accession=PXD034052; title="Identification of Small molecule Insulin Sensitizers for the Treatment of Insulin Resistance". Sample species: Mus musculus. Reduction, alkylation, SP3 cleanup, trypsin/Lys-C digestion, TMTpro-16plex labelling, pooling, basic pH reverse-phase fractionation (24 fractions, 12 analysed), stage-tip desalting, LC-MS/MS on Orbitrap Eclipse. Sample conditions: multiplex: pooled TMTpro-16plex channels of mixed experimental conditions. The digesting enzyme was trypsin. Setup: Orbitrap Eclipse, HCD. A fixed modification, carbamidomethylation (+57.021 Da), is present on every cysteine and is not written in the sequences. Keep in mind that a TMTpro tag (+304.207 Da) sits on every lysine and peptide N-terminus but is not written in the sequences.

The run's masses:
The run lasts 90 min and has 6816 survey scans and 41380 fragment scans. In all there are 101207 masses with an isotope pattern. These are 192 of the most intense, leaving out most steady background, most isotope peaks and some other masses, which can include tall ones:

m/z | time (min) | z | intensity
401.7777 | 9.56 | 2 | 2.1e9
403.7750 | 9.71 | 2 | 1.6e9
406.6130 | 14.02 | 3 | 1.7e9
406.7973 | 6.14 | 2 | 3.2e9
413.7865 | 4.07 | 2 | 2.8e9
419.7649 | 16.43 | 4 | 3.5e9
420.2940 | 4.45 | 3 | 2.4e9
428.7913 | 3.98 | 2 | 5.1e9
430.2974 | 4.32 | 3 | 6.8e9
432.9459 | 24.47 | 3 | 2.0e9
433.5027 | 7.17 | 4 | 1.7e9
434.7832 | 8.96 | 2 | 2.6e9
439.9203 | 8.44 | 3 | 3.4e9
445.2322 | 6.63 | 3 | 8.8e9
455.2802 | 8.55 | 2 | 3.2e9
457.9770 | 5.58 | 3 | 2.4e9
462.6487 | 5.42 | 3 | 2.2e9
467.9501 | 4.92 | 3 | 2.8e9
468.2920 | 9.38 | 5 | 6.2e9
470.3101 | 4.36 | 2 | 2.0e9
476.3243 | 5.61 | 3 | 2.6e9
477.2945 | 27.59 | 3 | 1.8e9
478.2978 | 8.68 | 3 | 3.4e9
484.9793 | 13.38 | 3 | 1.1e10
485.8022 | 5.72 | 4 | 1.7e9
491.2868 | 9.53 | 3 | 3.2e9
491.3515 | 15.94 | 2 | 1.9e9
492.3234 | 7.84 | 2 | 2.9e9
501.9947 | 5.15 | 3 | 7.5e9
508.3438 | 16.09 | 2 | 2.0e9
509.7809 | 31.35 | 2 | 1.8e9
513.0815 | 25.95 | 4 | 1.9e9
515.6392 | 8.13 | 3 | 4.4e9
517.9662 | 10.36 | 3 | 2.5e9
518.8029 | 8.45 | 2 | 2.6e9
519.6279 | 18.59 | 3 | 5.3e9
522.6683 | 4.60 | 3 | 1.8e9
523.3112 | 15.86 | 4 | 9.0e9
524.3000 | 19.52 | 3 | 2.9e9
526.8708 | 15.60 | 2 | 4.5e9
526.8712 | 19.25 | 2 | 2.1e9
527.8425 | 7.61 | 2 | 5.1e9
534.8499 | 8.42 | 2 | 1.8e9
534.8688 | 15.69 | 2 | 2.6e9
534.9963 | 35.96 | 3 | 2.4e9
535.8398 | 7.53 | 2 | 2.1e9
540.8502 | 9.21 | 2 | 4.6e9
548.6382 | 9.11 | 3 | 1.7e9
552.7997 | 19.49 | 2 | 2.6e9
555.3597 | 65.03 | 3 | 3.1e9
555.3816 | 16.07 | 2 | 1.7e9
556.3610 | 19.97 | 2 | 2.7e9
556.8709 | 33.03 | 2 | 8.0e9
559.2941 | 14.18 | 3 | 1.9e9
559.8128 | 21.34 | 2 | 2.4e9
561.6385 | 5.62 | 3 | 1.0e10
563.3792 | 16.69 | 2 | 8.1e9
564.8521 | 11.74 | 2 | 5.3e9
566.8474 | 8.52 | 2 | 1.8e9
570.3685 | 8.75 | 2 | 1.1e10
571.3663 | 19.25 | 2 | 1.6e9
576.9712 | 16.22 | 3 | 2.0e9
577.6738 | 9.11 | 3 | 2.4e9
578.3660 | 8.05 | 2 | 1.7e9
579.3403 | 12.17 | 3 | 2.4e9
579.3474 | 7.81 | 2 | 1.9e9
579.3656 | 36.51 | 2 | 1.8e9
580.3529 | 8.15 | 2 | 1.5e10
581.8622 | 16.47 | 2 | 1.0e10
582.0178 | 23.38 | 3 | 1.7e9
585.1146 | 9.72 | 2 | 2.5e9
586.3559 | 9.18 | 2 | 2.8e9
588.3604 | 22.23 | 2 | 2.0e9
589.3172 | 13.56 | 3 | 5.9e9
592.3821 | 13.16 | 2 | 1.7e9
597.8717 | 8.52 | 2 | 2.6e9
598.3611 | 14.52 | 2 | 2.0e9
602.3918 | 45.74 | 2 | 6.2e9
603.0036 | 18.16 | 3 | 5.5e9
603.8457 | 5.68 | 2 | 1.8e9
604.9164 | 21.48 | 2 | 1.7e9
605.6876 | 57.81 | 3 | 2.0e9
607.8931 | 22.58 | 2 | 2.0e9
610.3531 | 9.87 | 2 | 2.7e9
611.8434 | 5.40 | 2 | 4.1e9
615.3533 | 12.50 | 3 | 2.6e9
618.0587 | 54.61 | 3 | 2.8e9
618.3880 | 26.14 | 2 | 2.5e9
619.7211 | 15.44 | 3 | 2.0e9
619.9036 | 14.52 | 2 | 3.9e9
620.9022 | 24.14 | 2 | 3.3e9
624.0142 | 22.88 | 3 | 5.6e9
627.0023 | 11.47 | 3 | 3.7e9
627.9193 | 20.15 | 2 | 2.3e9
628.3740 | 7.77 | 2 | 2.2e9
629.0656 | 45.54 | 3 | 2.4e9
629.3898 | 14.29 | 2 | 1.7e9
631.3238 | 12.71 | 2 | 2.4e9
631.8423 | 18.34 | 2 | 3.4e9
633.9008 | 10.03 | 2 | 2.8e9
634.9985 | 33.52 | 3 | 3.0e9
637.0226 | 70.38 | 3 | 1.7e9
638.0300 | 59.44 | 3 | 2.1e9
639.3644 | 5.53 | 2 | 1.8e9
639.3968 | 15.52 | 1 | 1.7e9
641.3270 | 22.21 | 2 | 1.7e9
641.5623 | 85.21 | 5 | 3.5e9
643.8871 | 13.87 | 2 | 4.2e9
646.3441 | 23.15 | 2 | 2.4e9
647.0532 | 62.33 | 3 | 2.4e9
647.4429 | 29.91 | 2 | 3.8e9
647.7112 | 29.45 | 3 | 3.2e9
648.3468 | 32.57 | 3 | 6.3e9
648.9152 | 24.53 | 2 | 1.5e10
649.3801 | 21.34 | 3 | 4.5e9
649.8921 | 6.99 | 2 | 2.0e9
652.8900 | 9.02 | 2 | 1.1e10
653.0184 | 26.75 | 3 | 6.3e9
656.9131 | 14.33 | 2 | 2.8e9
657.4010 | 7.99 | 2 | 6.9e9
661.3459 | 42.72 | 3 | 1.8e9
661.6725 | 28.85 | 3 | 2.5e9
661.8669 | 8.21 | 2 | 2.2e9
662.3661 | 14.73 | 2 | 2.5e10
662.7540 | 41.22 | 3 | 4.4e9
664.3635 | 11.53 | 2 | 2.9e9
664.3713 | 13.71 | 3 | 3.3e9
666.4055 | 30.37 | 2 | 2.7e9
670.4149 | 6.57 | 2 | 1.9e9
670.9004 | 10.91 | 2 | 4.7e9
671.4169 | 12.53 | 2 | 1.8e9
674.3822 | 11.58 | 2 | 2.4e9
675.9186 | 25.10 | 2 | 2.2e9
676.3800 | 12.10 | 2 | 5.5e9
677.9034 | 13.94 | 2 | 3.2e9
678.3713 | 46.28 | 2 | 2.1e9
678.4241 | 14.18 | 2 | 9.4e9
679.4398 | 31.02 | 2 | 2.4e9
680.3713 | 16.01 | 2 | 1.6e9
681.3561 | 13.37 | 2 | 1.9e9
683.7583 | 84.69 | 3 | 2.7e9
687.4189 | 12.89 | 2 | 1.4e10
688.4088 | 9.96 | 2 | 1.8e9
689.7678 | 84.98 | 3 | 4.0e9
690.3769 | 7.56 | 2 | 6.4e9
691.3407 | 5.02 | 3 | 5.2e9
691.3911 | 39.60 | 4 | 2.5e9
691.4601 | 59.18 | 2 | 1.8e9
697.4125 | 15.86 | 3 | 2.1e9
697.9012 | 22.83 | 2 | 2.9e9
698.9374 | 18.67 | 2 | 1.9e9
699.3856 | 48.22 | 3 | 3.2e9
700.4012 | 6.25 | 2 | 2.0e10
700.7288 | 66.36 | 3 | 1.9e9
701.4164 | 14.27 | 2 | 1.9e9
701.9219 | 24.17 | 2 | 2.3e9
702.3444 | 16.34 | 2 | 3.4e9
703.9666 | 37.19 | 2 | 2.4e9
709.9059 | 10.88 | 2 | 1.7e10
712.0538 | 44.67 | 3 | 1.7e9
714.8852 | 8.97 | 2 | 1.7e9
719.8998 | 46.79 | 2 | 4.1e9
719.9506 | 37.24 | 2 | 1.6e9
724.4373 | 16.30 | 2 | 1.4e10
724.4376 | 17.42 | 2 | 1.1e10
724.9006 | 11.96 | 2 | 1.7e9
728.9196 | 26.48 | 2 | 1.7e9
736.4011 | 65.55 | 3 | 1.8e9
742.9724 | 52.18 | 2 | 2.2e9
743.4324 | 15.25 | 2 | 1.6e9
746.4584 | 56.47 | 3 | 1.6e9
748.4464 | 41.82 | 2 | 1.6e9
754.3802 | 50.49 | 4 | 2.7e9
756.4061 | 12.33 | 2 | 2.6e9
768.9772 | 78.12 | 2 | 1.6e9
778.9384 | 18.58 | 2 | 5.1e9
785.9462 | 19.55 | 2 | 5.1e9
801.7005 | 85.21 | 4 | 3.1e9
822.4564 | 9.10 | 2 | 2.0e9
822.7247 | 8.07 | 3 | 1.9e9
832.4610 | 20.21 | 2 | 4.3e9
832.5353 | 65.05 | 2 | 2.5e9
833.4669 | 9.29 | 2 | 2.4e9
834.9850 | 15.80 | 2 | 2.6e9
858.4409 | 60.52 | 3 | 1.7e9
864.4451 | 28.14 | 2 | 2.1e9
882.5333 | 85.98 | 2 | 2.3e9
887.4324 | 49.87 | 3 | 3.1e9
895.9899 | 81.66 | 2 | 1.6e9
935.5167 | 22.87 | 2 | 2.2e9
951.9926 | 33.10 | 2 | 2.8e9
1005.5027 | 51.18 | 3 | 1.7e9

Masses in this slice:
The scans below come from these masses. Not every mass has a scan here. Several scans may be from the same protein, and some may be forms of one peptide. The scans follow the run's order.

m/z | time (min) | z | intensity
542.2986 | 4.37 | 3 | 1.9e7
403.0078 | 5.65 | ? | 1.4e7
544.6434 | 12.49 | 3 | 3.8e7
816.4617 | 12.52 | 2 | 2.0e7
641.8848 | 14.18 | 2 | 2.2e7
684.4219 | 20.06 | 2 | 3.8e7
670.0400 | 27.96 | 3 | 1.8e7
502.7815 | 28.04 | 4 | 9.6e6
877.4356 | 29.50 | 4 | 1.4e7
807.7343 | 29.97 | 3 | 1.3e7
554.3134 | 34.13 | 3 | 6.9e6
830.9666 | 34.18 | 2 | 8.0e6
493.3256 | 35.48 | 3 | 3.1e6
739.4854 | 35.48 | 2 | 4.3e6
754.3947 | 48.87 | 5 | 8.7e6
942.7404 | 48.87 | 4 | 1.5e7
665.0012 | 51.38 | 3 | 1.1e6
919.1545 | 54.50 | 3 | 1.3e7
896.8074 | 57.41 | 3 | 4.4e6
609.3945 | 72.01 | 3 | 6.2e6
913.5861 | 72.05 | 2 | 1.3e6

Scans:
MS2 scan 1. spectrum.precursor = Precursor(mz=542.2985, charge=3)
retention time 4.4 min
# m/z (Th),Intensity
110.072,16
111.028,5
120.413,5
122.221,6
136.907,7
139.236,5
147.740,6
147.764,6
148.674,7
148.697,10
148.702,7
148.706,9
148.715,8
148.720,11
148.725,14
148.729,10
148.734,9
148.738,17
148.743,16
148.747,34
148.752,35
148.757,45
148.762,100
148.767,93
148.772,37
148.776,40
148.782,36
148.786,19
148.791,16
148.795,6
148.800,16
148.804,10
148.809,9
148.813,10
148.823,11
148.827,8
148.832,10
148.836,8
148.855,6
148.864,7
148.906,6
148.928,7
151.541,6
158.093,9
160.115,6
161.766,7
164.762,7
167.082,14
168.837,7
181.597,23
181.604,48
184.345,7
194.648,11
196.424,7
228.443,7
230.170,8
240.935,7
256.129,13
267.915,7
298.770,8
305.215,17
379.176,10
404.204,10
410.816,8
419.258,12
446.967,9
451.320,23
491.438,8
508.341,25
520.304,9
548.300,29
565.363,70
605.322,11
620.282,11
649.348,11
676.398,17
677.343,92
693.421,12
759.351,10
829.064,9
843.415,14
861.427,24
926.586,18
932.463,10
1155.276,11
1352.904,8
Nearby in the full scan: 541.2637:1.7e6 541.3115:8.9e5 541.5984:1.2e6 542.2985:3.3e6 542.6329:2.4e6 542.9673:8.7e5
Matches:
1. NEEPSAQGGK - very high, 99%
From: Cytospin-B (Specc1, Q5SXY1)
Ion assignments:
- 677.34: b3
- 565.36: y3
- 548.30: b2
- 508.34: y2
- 861.43: b5
- 451.32: y1
- 305.22: intact tag
- 676.40: y4-17
- 843.42: b5-18
- 256.13: int PSA
- 419.26: b1
- 693.42: y4
- 649.35: a3
- 932.46: b6
- 520.30: a2

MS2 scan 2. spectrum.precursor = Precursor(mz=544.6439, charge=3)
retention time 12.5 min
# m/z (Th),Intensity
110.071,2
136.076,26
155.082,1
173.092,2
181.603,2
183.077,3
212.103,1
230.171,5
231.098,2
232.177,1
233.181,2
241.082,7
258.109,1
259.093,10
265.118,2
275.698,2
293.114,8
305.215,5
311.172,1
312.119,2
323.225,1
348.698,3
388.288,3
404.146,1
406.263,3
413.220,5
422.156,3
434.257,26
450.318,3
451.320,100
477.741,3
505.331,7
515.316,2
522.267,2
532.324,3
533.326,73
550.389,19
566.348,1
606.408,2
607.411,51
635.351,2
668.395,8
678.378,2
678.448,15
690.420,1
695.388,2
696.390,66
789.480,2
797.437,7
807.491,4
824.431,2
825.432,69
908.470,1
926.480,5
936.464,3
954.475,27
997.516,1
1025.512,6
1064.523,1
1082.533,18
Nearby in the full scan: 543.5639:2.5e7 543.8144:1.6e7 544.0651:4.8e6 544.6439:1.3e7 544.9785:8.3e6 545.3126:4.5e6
Matches:
1. EVYEEAGVK - very high, 99%
From: Diphosphoinositol polyphosphate phosphohydrolase 2 (Nudt4, Q8R2U6) (or a close relative)
Ion assignments:
- 451.32: y1
- 533.33: b2
- 825.43: b4
- 696.39: b3
- 607.41: y3
- 954.48: b5
- 434.26: b1
- 136.08: Y immonium
- 550.39: y2
- 1082.53: b7
- 678.45: y4
- 259.09: int EE
- 293.11: int YE
- 668.40: a3
- 241.08: int EE-18
- 797.44: a4
- 505.33: a2
- 1025.51: b6
- 926.48: a5
- 305.22: intact tag
- 807.49: y5
- 936.46: b5-18
- 422.16: int YEE
- 406.26: a1
- 789.48: y5-18
- 265.12: int YE-28
- 275.70: y2^2
- 515.32: b2-18
- 231.10: int EE-28
- 678.38: b3-18
- 404.15: int YEE-18
- 258.11: int EAG
- 1064.52: b7-18
- 997.52: a6

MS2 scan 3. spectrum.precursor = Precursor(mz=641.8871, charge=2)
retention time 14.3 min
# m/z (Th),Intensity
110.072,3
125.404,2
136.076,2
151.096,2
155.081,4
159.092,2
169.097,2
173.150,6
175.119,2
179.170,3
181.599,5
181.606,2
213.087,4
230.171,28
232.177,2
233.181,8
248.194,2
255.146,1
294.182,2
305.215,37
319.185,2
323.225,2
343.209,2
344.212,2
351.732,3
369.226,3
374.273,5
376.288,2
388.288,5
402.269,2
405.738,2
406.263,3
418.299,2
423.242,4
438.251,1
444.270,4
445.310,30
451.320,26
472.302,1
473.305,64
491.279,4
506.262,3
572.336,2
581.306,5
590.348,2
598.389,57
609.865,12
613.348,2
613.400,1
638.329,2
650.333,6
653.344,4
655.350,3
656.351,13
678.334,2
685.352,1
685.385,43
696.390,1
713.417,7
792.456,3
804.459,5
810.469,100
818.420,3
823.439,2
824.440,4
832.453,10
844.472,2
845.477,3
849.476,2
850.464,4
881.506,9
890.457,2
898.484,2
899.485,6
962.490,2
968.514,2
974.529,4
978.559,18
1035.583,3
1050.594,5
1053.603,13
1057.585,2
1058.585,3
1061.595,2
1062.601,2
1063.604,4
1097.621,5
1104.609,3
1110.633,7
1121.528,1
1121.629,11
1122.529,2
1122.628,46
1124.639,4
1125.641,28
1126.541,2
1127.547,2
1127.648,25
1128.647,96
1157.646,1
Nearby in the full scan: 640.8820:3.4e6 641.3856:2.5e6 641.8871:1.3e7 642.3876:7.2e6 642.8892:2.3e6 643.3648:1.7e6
Matches: unidentified

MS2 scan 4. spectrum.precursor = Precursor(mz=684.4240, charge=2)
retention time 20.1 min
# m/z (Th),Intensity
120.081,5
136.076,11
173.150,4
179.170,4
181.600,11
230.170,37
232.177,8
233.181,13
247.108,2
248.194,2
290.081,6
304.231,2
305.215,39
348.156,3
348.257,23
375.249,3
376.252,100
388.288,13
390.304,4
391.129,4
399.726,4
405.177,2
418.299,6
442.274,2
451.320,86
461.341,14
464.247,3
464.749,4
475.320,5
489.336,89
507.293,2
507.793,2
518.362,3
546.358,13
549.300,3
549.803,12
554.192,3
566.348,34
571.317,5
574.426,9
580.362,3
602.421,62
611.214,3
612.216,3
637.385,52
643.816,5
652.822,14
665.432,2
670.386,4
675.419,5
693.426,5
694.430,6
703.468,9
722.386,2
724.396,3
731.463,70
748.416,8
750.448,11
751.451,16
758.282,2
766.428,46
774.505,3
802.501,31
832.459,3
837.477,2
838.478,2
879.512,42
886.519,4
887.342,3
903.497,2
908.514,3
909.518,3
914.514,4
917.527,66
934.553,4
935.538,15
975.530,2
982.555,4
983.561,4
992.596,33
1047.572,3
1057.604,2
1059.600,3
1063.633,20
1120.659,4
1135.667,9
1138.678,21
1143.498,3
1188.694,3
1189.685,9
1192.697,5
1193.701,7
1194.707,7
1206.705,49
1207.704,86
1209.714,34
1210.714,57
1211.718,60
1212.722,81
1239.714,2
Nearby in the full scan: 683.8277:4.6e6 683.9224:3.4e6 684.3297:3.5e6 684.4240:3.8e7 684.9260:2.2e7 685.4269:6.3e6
Matches:
1. ALLEADK - very high, 99%
From: Cytospin-B (Specc1, Q5SXY1)
Ion assignments:
- 376.25: b1
- 489.34: b2
- 451.32: y1
- 731.46: b4
- 917.53: b6
- 602.42: b3
- 637.39: y3
- 766.43: y4
- 879.51: y5
- 305.22: intact tag
- 566.35: y2
- 992.60: y6
- 802.50: b5
- 348.26: a1
- 461.34: a2
- 703.47: a4
- 574.43: a3
- 748.42: y4-18
- 675.42: parent-18^2
- 774.51: a5

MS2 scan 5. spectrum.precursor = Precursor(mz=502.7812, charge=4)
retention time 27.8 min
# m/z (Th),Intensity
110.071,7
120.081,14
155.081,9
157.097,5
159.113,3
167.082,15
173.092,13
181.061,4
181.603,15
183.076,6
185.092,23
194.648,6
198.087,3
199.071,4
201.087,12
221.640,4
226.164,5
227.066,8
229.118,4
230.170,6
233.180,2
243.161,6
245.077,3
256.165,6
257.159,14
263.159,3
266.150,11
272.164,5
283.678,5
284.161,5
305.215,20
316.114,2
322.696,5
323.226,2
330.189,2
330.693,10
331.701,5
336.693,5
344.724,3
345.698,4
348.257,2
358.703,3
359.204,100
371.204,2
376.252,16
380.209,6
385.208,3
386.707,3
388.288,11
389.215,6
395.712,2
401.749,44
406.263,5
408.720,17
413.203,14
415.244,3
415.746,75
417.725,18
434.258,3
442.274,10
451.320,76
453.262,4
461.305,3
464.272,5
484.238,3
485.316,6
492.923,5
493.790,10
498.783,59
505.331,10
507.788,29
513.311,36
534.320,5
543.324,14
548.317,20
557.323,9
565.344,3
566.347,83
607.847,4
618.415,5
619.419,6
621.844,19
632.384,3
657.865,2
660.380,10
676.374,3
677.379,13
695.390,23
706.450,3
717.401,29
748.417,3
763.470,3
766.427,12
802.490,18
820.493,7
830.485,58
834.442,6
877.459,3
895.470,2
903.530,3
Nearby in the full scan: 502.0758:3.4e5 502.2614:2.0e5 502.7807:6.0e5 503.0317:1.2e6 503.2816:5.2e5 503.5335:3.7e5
Matches:
1. AHFGLPSVEAEDK - very high, 99%
From: AP-1 complex subunit mu-1 (Ap1m1, P35585)
Ion assignments:
- 359.20: b4^2
- 566.35: y2
- 451.32: y1
- 415.75: b5^2
- 498.78: b7-18^2
- 830.49: b5
- 513.31: b2
- 717.40: b4
- 507.79: b7^2
- 185.09: int PS
- 695.39: y3
- 305.22: intact tag
- 548.32: b8-18^2
- 621.84: b9^2
- 802.49: a5
- 376.25: b1
- 167.08: int PS-18
- 257.16: b2^2
- 120.08: F immonium
- 413.20: int PSVE
- 677.38: y3-18
- 173.09: int EA-28
- 201.09: int EA
- 766.43: y4
- 266.15: int PSV-18
- 330.69: b3^2
- 660.38: b3
- 557.32: b8^2
- 227.07: int ED-18
- 110.07: H immonium
- 183.08: int EA-18
- 485.32: a2
- 464.27: b6^2
- 283.68: y2^2
- 284.16: int PSV
- 157.10: int PS-28
- 226.16: y1^2
- 229.12: int VE
- 632.38: a3
- 877.46: y5-18
- 748.42: y4-18
- 245.08: int ED
- 484.24: int PSVEA
- 316.11: int AED
- 348.26: a1
- 895.47: y5

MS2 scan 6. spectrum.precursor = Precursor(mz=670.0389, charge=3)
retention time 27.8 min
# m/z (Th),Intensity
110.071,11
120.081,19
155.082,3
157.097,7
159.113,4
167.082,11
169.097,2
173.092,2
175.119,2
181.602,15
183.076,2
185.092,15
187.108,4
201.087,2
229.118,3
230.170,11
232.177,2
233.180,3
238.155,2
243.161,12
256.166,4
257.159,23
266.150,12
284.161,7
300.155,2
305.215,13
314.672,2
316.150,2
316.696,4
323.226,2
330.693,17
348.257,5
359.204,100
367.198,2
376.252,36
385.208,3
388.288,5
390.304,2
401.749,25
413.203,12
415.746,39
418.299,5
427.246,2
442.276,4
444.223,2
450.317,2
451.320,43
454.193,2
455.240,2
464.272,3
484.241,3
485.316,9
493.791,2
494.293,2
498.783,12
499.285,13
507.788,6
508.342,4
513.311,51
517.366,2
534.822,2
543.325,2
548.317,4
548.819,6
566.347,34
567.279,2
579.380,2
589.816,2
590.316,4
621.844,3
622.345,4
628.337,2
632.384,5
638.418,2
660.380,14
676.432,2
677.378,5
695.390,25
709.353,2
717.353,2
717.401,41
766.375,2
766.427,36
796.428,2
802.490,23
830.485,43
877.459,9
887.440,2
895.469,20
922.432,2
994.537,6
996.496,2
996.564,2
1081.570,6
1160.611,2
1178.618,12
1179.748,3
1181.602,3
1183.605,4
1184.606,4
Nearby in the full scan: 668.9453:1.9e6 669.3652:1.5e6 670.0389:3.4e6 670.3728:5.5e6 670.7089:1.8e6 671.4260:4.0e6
The same neutral mass as scan 5, in a different charge state and at about the same time. Recurring here: scan 5's b6^2, b7^2, b9^2, y1, y2, y3, y4 and y5.
Matches:
1. AHFGLPSVEAEDK - very high, 99%
From: AP-1 complex subunit mu-1 (Ap1m1, P35585)
Ion assignments:
- 359.20: b4^2
- 513.31: b2
- 830.49: b5
- 451.32: y1
- 717.40: b4
- 415.75: b5^2
- 766.43: y4
- 376.25: b1
- 566.35: y2
- 695.39: y3
- 802.49: a5
- 257.16: b2^2
- 895.47: y5
- 120.08: F immonium
- 330.69: b3^2
- 185.09: int PS
- 660.38: b3
- 499.29: b7-18^2+i
- 305.22: intact tag
- 413.20: int PSVE
- 266.15: int PSV-18
- 498.78: b7-18^2
- 1178.62: y8
- 110.07: H immonium
- 167.08: int PS-18
- 877.46: y5-18
- 485.32: a2
- 284.16: int PSV
- 157.10: int PS-28
- 1081.57: y7
- 507.79: b7^2
- 994.54: y6
- 677.38: y3-18
- 632.38: a3
- 348.26: a1
- 187.11: int SV
- 159.11: int SV-28
- 548.32: b8-18^2
- 622.35: b9^2+i
- 484.24: int PSVEA
- 621.84: b9^2
- 229.12: int VE
- 464.27: b6^2
- 589.82: y8^2
- 201.09: int EA
- 1160.61: y8-18
- 300.16: int VEA
- 316.15: int SVE
- 996.56: b7-18
- 183.08: int EA-18
- 169.10: int SV-18
- 173.09: int EA-28
- 455.24: int HFGL

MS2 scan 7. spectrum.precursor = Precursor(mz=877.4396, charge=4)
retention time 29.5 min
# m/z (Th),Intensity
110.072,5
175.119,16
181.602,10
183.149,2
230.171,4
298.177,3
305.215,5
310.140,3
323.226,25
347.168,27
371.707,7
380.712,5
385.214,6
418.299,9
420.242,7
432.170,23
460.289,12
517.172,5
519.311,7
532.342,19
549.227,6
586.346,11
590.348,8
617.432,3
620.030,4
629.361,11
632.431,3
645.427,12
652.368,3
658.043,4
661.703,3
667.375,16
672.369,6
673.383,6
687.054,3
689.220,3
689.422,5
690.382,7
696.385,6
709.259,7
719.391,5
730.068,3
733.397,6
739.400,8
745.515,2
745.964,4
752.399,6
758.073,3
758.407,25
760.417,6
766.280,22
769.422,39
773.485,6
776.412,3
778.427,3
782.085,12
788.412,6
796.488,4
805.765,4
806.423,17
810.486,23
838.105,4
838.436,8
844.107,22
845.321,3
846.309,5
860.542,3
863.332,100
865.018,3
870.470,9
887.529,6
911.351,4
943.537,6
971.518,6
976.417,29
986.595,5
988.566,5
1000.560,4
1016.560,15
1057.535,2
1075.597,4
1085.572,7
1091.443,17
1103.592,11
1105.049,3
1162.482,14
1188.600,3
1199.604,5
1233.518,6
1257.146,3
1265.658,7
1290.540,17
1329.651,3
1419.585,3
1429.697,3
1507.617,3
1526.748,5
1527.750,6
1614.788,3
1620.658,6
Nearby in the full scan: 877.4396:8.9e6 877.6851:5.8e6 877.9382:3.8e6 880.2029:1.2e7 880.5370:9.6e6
Matches:
1. LNIQNVSLEHKNSEGAADLPGCSDGDR at M+2 - low, 55%
2. LNIQNVSLEHKN(deam)SEGAADLPGCSDGDR at M+1 - very low, 30%
From: Pseudouridylate synthase PUS7L (Pus7l, Q8CE46)
Ion assignments for the first candidate:
- 863.33: y8
- 976.42: y9
- 347.17: y3
- 432.17: y8^2
- 766.28: y7
- 532.34: b2
- 1290.54: y13
- 1091.44: y10
- 175.12: y1
- 1162.48: y11
- 645.43: b3
- 418.30: b1
- 709.26: y6
- 773.49: b4
- 549.23: y5
- 1233.52: y12
- 1620.66: y16
- 887.53: b5
- 846.31: y8-17
- 110.07: H immonium
- 986.60: b6
- 517.17: int PGCSD
- 305.22: intact tag
- 617.43: a3
- 845.32: y8-18
- 1419.59: y14

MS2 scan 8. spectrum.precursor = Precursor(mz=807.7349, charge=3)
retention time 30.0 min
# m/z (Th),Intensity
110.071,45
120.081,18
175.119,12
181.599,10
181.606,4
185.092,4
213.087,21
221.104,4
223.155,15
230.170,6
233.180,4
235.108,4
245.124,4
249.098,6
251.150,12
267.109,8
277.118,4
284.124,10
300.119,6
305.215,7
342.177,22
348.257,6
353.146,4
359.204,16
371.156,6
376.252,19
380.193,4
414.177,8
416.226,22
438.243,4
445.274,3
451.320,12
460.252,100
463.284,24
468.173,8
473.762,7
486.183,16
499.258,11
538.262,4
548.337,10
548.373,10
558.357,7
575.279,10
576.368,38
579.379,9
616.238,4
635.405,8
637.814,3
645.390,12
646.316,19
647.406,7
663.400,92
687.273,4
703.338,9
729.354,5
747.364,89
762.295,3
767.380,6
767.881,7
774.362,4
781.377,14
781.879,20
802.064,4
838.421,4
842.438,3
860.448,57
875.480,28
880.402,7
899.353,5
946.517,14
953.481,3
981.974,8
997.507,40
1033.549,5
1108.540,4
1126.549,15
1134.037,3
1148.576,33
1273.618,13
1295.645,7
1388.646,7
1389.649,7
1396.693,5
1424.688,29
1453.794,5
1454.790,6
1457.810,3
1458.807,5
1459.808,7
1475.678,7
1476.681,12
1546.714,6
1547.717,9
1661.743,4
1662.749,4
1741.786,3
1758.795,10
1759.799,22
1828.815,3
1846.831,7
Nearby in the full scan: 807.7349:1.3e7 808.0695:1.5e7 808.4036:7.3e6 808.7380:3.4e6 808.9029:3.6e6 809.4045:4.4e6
Matches:
1. ASLSPDASDFEHITADTPSR - very high, 99%
From: Cytospin-B (Specc1, Q5SXY1)
Ion assignments:
- 460.25: y4
- 663.40: b4
- 747.36: y7
- 860.45: y8
- 110.07: H immonium
- 997.51: y9
- 576.37: b3
- 1148.58: b9
- 1424.69: b11
- 875.48: b6
- 463.28: b2
- 342.18: y3-17
- 213.09: int PD
- 781.88: b12^2+i
- 376.25: b1
- 646.32: y6
- 120.08: F immonium
- 486.18: int PDASD
- 359.20: y3
- 1126.55: y10
- 223.16: int HI-28
- 946.52: b7
- 781.38: b12^2
- 1273.62: y11
- 175.12: y1
- 645.39: b4-18
- 1476.68: y13+i
- 251.15: int HI
- 499.26: y9^2
- 575.28: y5
- 284.12: int PDA
- 1758.80: y16
- 548.37: a3
- 1547.72: y14+i
- 635.41: a4
- 267.11: int EH
- 414.18: int FEH
- 1295.65: b10
- 1475.68: y13
- 1389.65: y12+i
- 558.36: b3-18
- 305.22: intact tag
- 1388.65: y12
- 371.16: int SPDA
- 249.10: int EH-18
- 1546.71: y14
- 300.12: int SPD
- 348.26: a1
- 1396.69: a11
- 729.35: y7-18
- 1033.55: b8
- 802.06: parent-17^3
- 1662.75: y15+i
- 1108.54: y10-18
- 185.09: int SP
- 380.19: int EHI
- 245.12: y2-17
- 277.12: int FE
- 1661.74: y15
- 842.44: y8-18
- 445.27: b2-18
- 1828.82: y17-17

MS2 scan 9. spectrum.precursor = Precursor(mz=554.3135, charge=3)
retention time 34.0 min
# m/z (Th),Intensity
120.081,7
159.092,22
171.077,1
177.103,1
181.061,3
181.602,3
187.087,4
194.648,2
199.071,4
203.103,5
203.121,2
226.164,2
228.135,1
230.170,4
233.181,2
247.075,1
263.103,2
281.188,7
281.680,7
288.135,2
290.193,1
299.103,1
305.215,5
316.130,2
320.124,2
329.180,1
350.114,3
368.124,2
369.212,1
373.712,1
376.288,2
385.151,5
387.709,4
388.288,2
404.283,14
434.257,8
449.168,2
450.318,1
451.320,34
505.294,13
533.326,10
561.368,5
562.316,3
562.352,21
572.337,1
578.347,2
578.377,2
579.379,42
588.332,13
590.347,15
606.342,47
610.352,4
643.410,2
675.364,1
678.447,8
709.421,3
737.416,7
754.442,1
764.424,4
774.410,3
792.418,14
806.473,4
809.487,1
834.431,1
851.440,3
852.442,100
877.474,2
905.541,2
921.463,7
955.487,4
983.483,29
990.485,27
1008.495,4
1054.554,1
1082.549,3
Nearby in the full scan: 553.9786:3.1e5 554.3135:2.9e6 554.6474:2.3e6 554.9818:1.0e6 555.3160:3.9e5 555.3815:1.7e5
Matches:
1. VEGFDMVQK - very high, 99%
From: Perilipin-2 (Plin2, P43883)
Ion assignments:
- 852.44: b5
- 579.38: y2
- 451.32: y1
- 983.48: b6
- 562.35: a3
- 590.35: b3
- 404.28: b1
- 533.33: b2
- 678.45: y3
- 120.08: F immonium
- 737.42: b4
- 281.68: y2-17^2
- 305.22: intact tag
- 561.37: y2-18
- 955.49: a6
- 1082.55: b7
- 709.42: a4
- 263.10: int FD
- 376.29: a1
- 226.16: y1^2
- 320.12: int GFD
- 449.17: int EGFD
- 1054.55: y6-17
- 572.34: b3-18
- 290.19: y2^2
- 809.49: y4
- 247.08: int DM
- 228.14: int VQ
- 834.43: b5-18

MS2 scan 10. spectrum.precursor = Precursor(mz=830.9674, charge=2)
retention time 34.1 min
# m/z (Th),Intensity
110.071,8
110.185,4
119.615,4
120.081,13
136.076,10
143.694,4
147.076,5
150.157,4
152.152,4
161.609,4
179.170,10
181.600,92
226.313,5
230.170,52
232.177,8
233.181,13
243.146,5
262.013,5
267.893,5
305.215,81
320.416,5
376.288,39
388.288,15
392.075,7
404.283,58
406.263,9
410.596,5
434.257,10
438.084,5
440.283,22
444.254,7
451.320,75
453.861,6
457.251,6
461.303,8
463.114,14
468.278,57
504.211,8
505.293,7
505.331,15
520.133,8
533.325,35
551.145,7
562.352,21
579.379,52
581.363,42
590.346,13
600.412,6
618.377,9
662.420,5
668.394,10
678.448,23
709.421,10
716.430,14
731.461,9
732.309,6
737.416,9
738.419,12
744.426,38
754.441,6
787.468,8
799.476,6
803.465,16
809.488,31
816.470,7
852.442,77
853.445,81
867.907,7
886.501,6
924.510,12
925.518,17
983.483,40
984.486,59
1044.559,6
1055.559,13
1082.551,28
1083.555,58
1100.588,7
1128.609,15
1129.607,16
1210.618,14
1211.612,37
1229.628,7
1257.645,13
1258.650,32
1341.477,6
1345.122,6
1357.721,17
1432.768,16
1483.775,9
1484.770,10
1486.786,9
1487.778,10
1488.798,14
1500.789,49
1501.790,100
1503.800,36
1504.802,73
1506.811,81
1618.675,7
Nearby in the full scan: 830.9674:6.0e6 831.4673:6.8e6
Same neutral mass as scan 9, in a different charge state and at about the same time. Recurring here: that scan's b4, b5, b6, b7, y1, y2, y3 and y4.
Matches:
1. VEGFDMVQK - very high, 99%
From: Perilipin-2 (Plin2, P43883)
Ion assignments:
- 305.22: intact tag
- 853.45: b5+i
- 852.44: b5
- 451.32: y1
- 404.28: b1
- 579.38: y2
- 983.48: b6
- 376.29: a1
- 533.33: b2
- 809.49: y4
- 1082.55: b7
- 678.45: y3
- 562.35: a3
- 1129.61: y7+i
- 505.33: a2
- 1128.61: y7
- 1210.62: b8
- 590.35: b3
- 120.08: F immonium
- 1257.65: y8
- 924.51: y5
- 709.42: a4
- 737.42: b4

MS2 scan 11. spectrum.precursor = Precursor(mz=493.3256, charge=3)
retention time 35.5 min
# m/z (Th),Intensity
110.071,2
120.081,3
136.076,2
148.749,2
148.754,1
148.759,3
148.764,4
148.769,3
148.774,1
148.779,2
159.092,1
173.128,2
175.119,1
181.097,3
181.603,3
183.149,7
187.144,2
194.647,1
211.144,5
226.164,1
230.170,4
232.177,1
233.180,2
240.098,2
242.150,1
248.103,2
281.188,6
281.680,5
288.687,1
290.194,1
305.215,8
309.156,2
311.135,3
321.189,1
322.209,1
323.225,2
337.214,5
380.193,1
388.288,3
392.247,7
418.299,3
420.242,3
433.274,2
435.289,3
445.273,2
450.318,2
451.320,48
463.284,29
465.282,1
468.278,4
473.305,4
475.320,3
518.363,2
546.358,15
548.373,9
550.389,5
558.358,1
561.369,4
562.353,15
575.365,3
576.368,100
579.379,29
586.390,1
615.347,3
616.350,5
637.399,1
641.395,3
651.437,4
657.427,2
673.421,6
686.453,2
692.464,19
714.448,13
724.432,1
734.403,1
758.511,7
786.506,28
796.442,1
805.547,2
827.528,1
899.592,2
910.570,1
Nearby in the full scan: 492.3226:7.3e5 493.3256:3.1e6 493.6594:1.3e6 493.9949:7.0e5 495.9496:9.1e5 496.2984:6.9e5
Matches:
1. SALPIIQK - very high, 99%
From: Perilipin-2 (Plin2, P43883)
Ion assignments:
- 576.37: b3
- 451.32: y1
- 463.28: b2
- 579.38: y2
- 786.51: b5
- 692.46: y3
- 562.35: y2-17
- 548.37: a3
- 305.22: intact tag
- 392.25: b1
- 758.51: a5
- 183.15: int LP-28
- 673.42: b4
- 281.68: y2-17^2
- 211.14: int LP
- 561.37: y2-18
- 435.29: a2
- 445.27: b2-18
- 805.55: y4
- 899.59: b6
- 242.15: int IQ
- 226.16: y1^2
- 290.19: y2^2
- 558.36: b3-18

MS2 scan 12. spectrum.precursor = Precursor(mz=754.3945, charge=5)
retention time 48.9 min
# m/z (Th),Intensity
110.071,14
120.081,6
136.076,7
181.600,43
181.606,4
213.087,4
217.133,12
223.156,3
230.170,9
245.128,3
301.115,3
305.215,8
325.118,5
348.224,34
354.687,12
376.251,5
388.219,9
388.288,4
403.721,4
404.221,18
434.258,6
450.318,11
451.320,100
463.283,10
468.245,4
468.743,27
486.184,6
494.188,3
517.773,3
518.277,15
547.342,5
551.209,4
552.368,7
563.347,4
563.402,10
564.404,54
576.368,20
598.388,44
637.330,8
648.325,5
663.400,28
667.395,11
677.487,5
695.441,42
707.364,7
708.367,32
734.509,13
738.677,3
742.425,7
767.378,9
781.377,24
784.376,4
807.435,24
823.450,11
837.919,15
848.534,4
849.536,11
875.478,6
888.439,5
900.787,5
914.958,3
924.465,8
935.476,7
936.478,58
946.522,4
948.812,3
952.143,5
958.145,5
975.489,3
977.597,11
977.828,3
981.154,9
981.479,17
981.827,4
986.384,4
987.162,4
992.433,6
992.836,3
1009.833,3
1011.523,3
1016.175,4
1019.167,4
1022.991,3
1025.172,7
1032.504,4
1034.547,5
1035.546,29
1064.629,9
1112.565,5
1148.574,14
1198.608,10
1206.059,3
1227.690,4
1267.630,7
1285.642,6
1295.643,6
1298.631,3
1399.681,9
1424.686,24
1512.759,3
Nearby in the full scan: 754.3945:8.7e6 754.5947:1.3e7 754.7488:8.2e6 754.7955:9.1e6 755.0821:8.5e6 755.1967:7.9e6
Relative to scan 8, this peptide measures about 1346.75 Da heavier. The peaks in common include that scan's b3, b4, b6, b7, b9, b10, b11 and b12^2.
Matches:
1. ASLSPDASDFEHITADTPSRPLSATSNPFK - very high, 99%
From: Cytospin-B (Specc1, Q5SXY1)
Ion assignments:
- 451.32: y1
- 598.39: y2
- 695.44: y3
- 348.22: y3^2
- 663.40: b4
- 781.38: b12^2
- 1424.69: b11
- 576.37: b3
- 981.48: b16^2
- 837.92: b13^2
- 110.07: H immonium
- 1148.57: b9
- 463.28: b2
- 305.22: intact tag
- 924.47: b24^3
- 1025.17: b27^3
- 875.48: b6
- 486.18: int PDASD
- 120.08: F immonium
- 1295.64: b10
- 376.25: b1
- 900.79: b23^3
- 958.15: b25^3
- 888.44: b14^2
- 946.52: b7
- 987.16: b26^3
- 1022.99: b17-18^2
- 914.96: b15-18^2

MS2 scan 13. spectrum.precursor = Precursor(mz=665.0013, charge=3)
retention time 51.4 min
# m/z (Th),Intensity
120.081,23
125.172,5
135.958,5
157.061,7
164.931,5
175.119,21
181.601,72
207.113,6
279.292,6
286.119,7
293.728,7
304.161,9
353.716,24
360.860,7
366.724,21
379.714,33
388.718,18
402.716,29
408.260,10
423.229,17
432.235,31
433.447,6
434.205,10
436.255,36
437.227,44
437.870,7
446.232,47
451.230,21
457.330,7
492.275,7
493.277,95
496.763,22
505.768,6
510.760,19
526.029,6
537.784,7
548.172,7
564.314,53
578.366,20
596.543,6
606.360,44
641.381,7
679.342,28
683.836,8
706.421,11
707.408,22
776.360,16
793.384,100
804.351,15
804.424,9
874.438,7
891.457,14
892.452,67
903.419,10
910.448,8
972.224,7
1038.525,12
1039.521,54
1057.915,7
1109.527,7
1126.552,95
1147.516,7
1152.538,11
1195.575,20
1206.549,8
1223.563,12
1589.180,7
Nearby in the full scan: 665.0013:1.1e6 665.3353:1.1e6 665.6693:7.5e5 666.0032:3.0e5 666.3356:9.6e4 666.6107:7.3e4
Matches:
1. MGIM(ox)NSFVNDIFER - very high, 99%
From: Histone H2B type 1-C/E/G (H2bc4, Q6ZWY9) (or a close relative)
Ion assignments:
- 793.38: y6
- 1126.55: y9
- 493.28: b2
- 892.45: y7
- 1039.52: y8
- 564.31: y4
- 606.36: b3
- 436.26: b1
- 679.34: y5
- 120.08: F immonium
- 175.12: y1
- 451.23: y3
- 578.37: a3
- 776.36: y6-17
- 1223.56: y10-17
- 408.26: a1
- 434.21: y3-17
- 304.16: y2
- 1109.53: y9-17
- 874.44: y7-18

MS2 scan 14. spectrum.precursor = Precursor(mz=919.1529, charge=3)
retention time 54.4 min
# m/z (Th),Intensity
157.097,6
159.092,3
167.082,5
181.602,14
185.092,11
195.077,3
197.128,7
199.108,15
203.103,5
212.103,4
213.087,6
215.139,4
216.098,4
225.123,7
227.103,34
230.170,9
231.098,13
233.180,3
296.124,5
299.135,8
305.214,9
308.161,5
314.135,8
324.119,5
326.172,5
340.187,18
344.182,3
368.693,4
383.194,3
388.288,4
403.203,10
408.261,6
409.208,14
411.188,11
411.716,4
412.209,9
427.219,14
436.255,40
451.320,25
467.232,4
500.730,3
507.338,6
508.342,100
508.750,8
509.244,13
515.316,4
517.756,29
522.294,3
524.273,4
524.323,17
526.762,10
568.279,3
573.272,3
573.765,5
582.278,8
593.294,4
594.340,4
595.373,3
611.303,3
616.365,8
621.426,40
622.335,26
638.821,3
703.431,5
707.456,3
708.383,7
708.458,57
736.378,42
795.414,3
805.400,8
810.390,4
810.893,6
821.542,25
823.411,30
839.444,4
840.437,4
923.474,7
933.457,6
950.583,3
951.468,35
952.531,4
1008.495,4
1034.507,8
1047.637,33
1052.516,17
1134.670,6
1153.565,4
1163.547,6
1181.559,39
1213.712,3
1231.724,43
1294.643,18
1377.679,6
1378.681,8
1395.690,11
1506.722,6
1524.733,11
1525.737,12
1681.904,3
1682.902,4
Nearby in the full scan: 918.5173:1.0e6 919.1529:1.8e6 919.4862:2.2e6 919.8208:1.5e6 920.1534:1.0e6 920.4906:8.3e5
Matches:
1. MWNSQTELTEPSPELSLGK - very high, 99%
From: Pseudouridylate synthase PUS7L (Pus7l, Q8CE46)
Ion assignments:
- 508.34: y2
- 708.46: y4
- 1231.72: y9
- 736.38: b3
- 436.26: b1
- 621.43: y3
- 1181.56: b7
- 951.47: b5
- 227.10: int EP
- 1047.64: y7
- 823.41: b4
- 622.34: b2
- 451.32: y1
- 821.54: y5
- 340.19: int PEL
- 1294.64: b8
- 1052.52: b6
- 524.32: y7^2
- 199.11: int EP-28
- 427.22: int SPEL
- 231.10: int TE
- 1525.74: b10+i
- 185.09: int PS
- 411.19: int EPSP
- 1524.73: b10
- 1395.69: b9
- 305.21: intact tag
- 616.37: y9^2
- 805.40: b4-18
- 314.14: int EPS
- 1034.51: b6-18
- 1378.68: b9-18+i
- 197.13: int LT-18
- 923.47: a5
- 708.38: a3
- 933.46: b5-18
- 1377.68: b9-18
- 1506.72: b10-18
- 157.10: int PS-28
- 213.09: int TE-18
- 1163.55: b7-18
- 408.26: a1
- 1134.67: y8
- 167.08: int PS-18
- 203.10: int TE-28
- 326.17: int TEL-18
- 296.12: int EPS-18
- 594.34: a2
- 1153.57: a7
- 524.27: int PSPEL
- 215.14: int LT
- 216.10: int SQ
- 515.32: y7-18^2
- 1213.71: y9-18
- 795.41: a4
- 344.18: int TEL
- 611.30: int PSPELS
- 950.58: y6
- 159.09: W immonium

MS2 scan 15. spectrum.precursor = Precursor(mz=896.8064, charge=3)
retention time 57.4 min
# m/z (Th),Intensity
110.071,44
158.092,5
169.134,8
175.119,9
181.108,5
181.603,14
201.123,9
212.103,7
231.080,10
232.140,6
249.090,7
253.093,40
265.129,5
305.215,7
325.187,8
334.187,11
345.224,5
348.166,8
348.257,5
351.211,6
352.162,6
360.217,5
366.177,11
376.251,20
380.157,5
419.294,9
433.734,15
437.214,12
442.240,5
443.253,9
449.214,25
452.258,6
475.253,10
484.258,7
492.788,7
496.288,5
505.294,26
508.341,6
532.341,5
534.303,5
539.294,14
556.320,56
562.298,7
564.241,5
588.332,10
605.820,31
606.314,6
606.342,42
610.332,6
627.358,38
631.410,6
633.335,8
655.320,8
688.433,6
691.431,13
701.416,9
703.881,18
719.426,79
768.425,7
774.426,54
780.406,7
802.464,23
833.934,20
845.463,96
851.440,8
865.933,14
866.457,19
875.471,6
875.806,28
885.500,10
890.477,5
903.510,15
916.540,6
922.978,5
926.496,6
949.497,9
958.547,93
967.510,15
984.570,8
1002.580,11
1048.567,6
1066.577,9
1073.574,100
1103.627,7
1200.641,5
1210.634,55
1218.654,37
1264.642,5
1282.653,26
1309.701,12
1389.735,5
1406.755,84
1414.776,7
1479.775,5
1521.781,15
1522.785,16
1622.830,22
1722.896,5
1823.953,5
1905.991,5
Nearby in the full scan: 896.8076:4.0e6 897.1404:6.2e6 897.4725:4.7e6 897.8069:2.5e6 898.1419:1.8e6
Matches:
1. AETLM(ox)TVTDPVHDIAFAPNLGR - very high, 99%
From: Nucleoporin SEH1 (Seh1l, Q8R2U0)
Ion assignments:
- 1073.57: y10
- 845.46: y8
- 958.55: y9
- 1406.76: y13
- 719.43: b4
- 556.32: y5
- 1210.63: y11
- 774.43: y7
- 110.07: H immonium
- 606.34: b3
- 253.09: int HD
- 627.36: y6
- 1218.65: b9-64
- 605.82: y11^2
- 505.29: b2
- 1282.65: b9
- 449.21: int DPVH
- 802.46: b5-64
- 1622.83: y15
- 376.25: b1
- 866.46: b5
- 703.88: y13^2
- 1522.79: y14+i
- 1521.78: y14
- 903.51: b6-64
- 967.51: b6
- 539.29: y5-17
- 865.93: b13^2
- 691.43: a4
- 1309.70: y12
- 437.21: int HDIA
- 366.18: int HDI
- 1002.58: b7-64
- 334.19: int PVH
- 231.08: int M(ox)T-18
- 588.33: b3-18
- 175.12: y1
- 949.50: b6-18
- 701.42: b4-18
- 1066.58: b7
- 201.12: int TV
- 325.19: int PNL
- 633.34: int PVHDIA
- 212.10: int PN
- 562.30: int PVHDI
- 249.09: int M(ox)T
- 1414.78: b11-64
- 1103.63: b8-64
- 305.22: intact tag
- 875.47: parent-64^3
- 1048.57: b7-18
- 232.14: y2
- 352.16: int VHD
- 610.33: y6-17
- 442.24: y4-17
- 348.26: a1
- 1264.64: b9-18
- 345.22: y3
- 1389.74: y13-17
- 1905.99: y18-64
- 158.09: y1-17

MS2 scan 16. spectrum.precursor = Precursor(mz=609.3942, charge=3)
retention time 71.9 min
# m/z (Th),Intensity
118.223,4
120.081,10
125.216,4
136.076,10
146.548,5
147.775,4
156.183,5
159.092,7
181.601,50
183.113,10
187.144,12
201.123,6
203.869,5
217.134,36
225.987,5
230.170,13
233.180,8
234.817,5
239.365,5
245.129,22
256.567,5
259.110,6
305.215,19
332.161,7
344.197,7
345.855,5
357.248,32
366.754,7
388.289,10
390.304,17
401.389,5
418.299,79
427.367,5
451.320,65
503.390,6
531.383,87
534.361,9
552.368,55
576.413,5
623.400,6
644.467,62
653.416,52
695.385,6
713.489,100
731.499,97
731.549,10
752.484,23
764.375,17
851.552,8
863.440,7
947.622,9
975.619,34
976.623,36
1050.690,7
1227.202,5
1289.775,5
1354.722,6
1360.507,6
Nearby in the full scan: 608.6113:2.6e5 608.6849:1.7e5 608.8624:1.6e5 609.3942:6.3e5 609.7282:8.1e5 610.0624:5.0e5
Matches:
1. IILSPFVVTTK - very high, 99%
From: SH3 domain-binding protein 4 (Sh3bp4, Q921I6)
Ion assignments:
- 713.49: b4-18
- 731.50: b4
- 531.38: b2
- 418.30: b1
- 451.32: y1
- 644.47: b3
- 552.37: y2
- 653.42: y3
- 976.62: b6+i
- 217.13: int PF-28
- 975.62: b6
- 752.48: y4
- 245.13: int PF
- 305.22: intact tag
- 390.30: a1
- 120.08: F immonium
- 183.11: int LS-18
- 947.62: a6
- 534.36: y2-18
- 851.55: y5
- 332.16: int SPF
- 344.20: int PFV
- 201.12: int LS
- 503.39: a2

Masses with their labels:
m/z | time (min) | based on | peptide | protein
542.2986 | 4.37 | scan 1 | NEEPSAQGGK | Specc1
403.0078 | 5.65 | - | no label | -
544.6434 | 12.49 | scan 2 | EVYEEAGVK | Nudt4 (or a close relative)
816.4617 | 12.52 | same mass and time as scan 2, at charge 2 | EVYEEAGVK | Nudt4 (or a close relative)
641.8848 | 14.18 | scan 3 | no label | -
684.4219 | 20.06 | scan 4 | ALLEADK | Specc1
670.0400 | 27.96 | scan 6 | AHFGLPSVEAEDK | Ap1m1
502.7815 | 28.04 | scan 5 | AHFGLPSVEAEDK | Ap1m1
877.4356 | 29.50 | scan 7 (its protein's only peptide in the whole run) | LNIQNVSLEHKNSEGAADLPGCSDGDR at M+2 (uncertain) | Pus7l (rests on one peptide)
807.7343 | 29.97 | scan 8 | ASLSPDASDFEHITADTPSR | Specc1
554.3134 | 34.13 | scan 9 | VEGFDMVQK | Plin2
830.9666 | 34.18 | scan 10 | VEGFDMVQK | Plin2
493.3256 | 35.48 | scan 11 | SALPIIQK | Plin2
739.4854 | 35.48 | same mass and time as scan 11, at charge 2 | SALPIIQK | Plin2
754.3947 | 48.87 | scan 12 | ASLSPDASDFEHITADTPSRPLSATSNPFK | Specc1
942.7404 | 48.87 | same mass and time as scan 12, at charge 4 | ASLSPDASDFEHITADTPSRPLSATSNPFK | Specc1
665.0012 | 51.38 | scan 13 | MGIM(ox)NSFVNDIFER | H2bc4 (or a close relative)
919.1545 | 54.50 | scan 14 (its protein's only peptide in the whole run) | MWNSQTELTEPSPELSLGK | Pus7l (rests on one peptide)
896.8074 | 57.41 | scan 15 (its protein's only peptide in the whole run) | AETLM(ox)TVTDPVHDIAFAPNLGR | Seh1l (rests on one peptide)
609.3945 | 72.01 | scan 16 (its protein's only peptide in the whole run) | IILSPFVVTTK | Sh3bp4 (rests on one peptide)
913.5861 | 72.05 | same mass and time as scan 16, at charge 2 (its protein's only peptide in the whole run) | IILSPFVVTTK | Sh3bp4 (rests on one peptide)

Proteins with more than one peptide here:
- Scans 1, 4, 8 and 12: 4 peptides of Cytospin-B (Specc1, Q5SXY1). These scans cover residues 321-350, 452-461 and 555-561 of its 1067 residues.
- Scans 7 and 14: 2 peptides of Pseudouridylate synthase PUS7L (Pus7l, Q8CE46). These scans cover residues 73-99 and 148-166 of its 702 residues.
- Scans 9, 10 and 11: 2 peptides of Perilipin-2 (Plin2, P43883). These scans cover residues 64-71 and 203-211 of its 425 residues.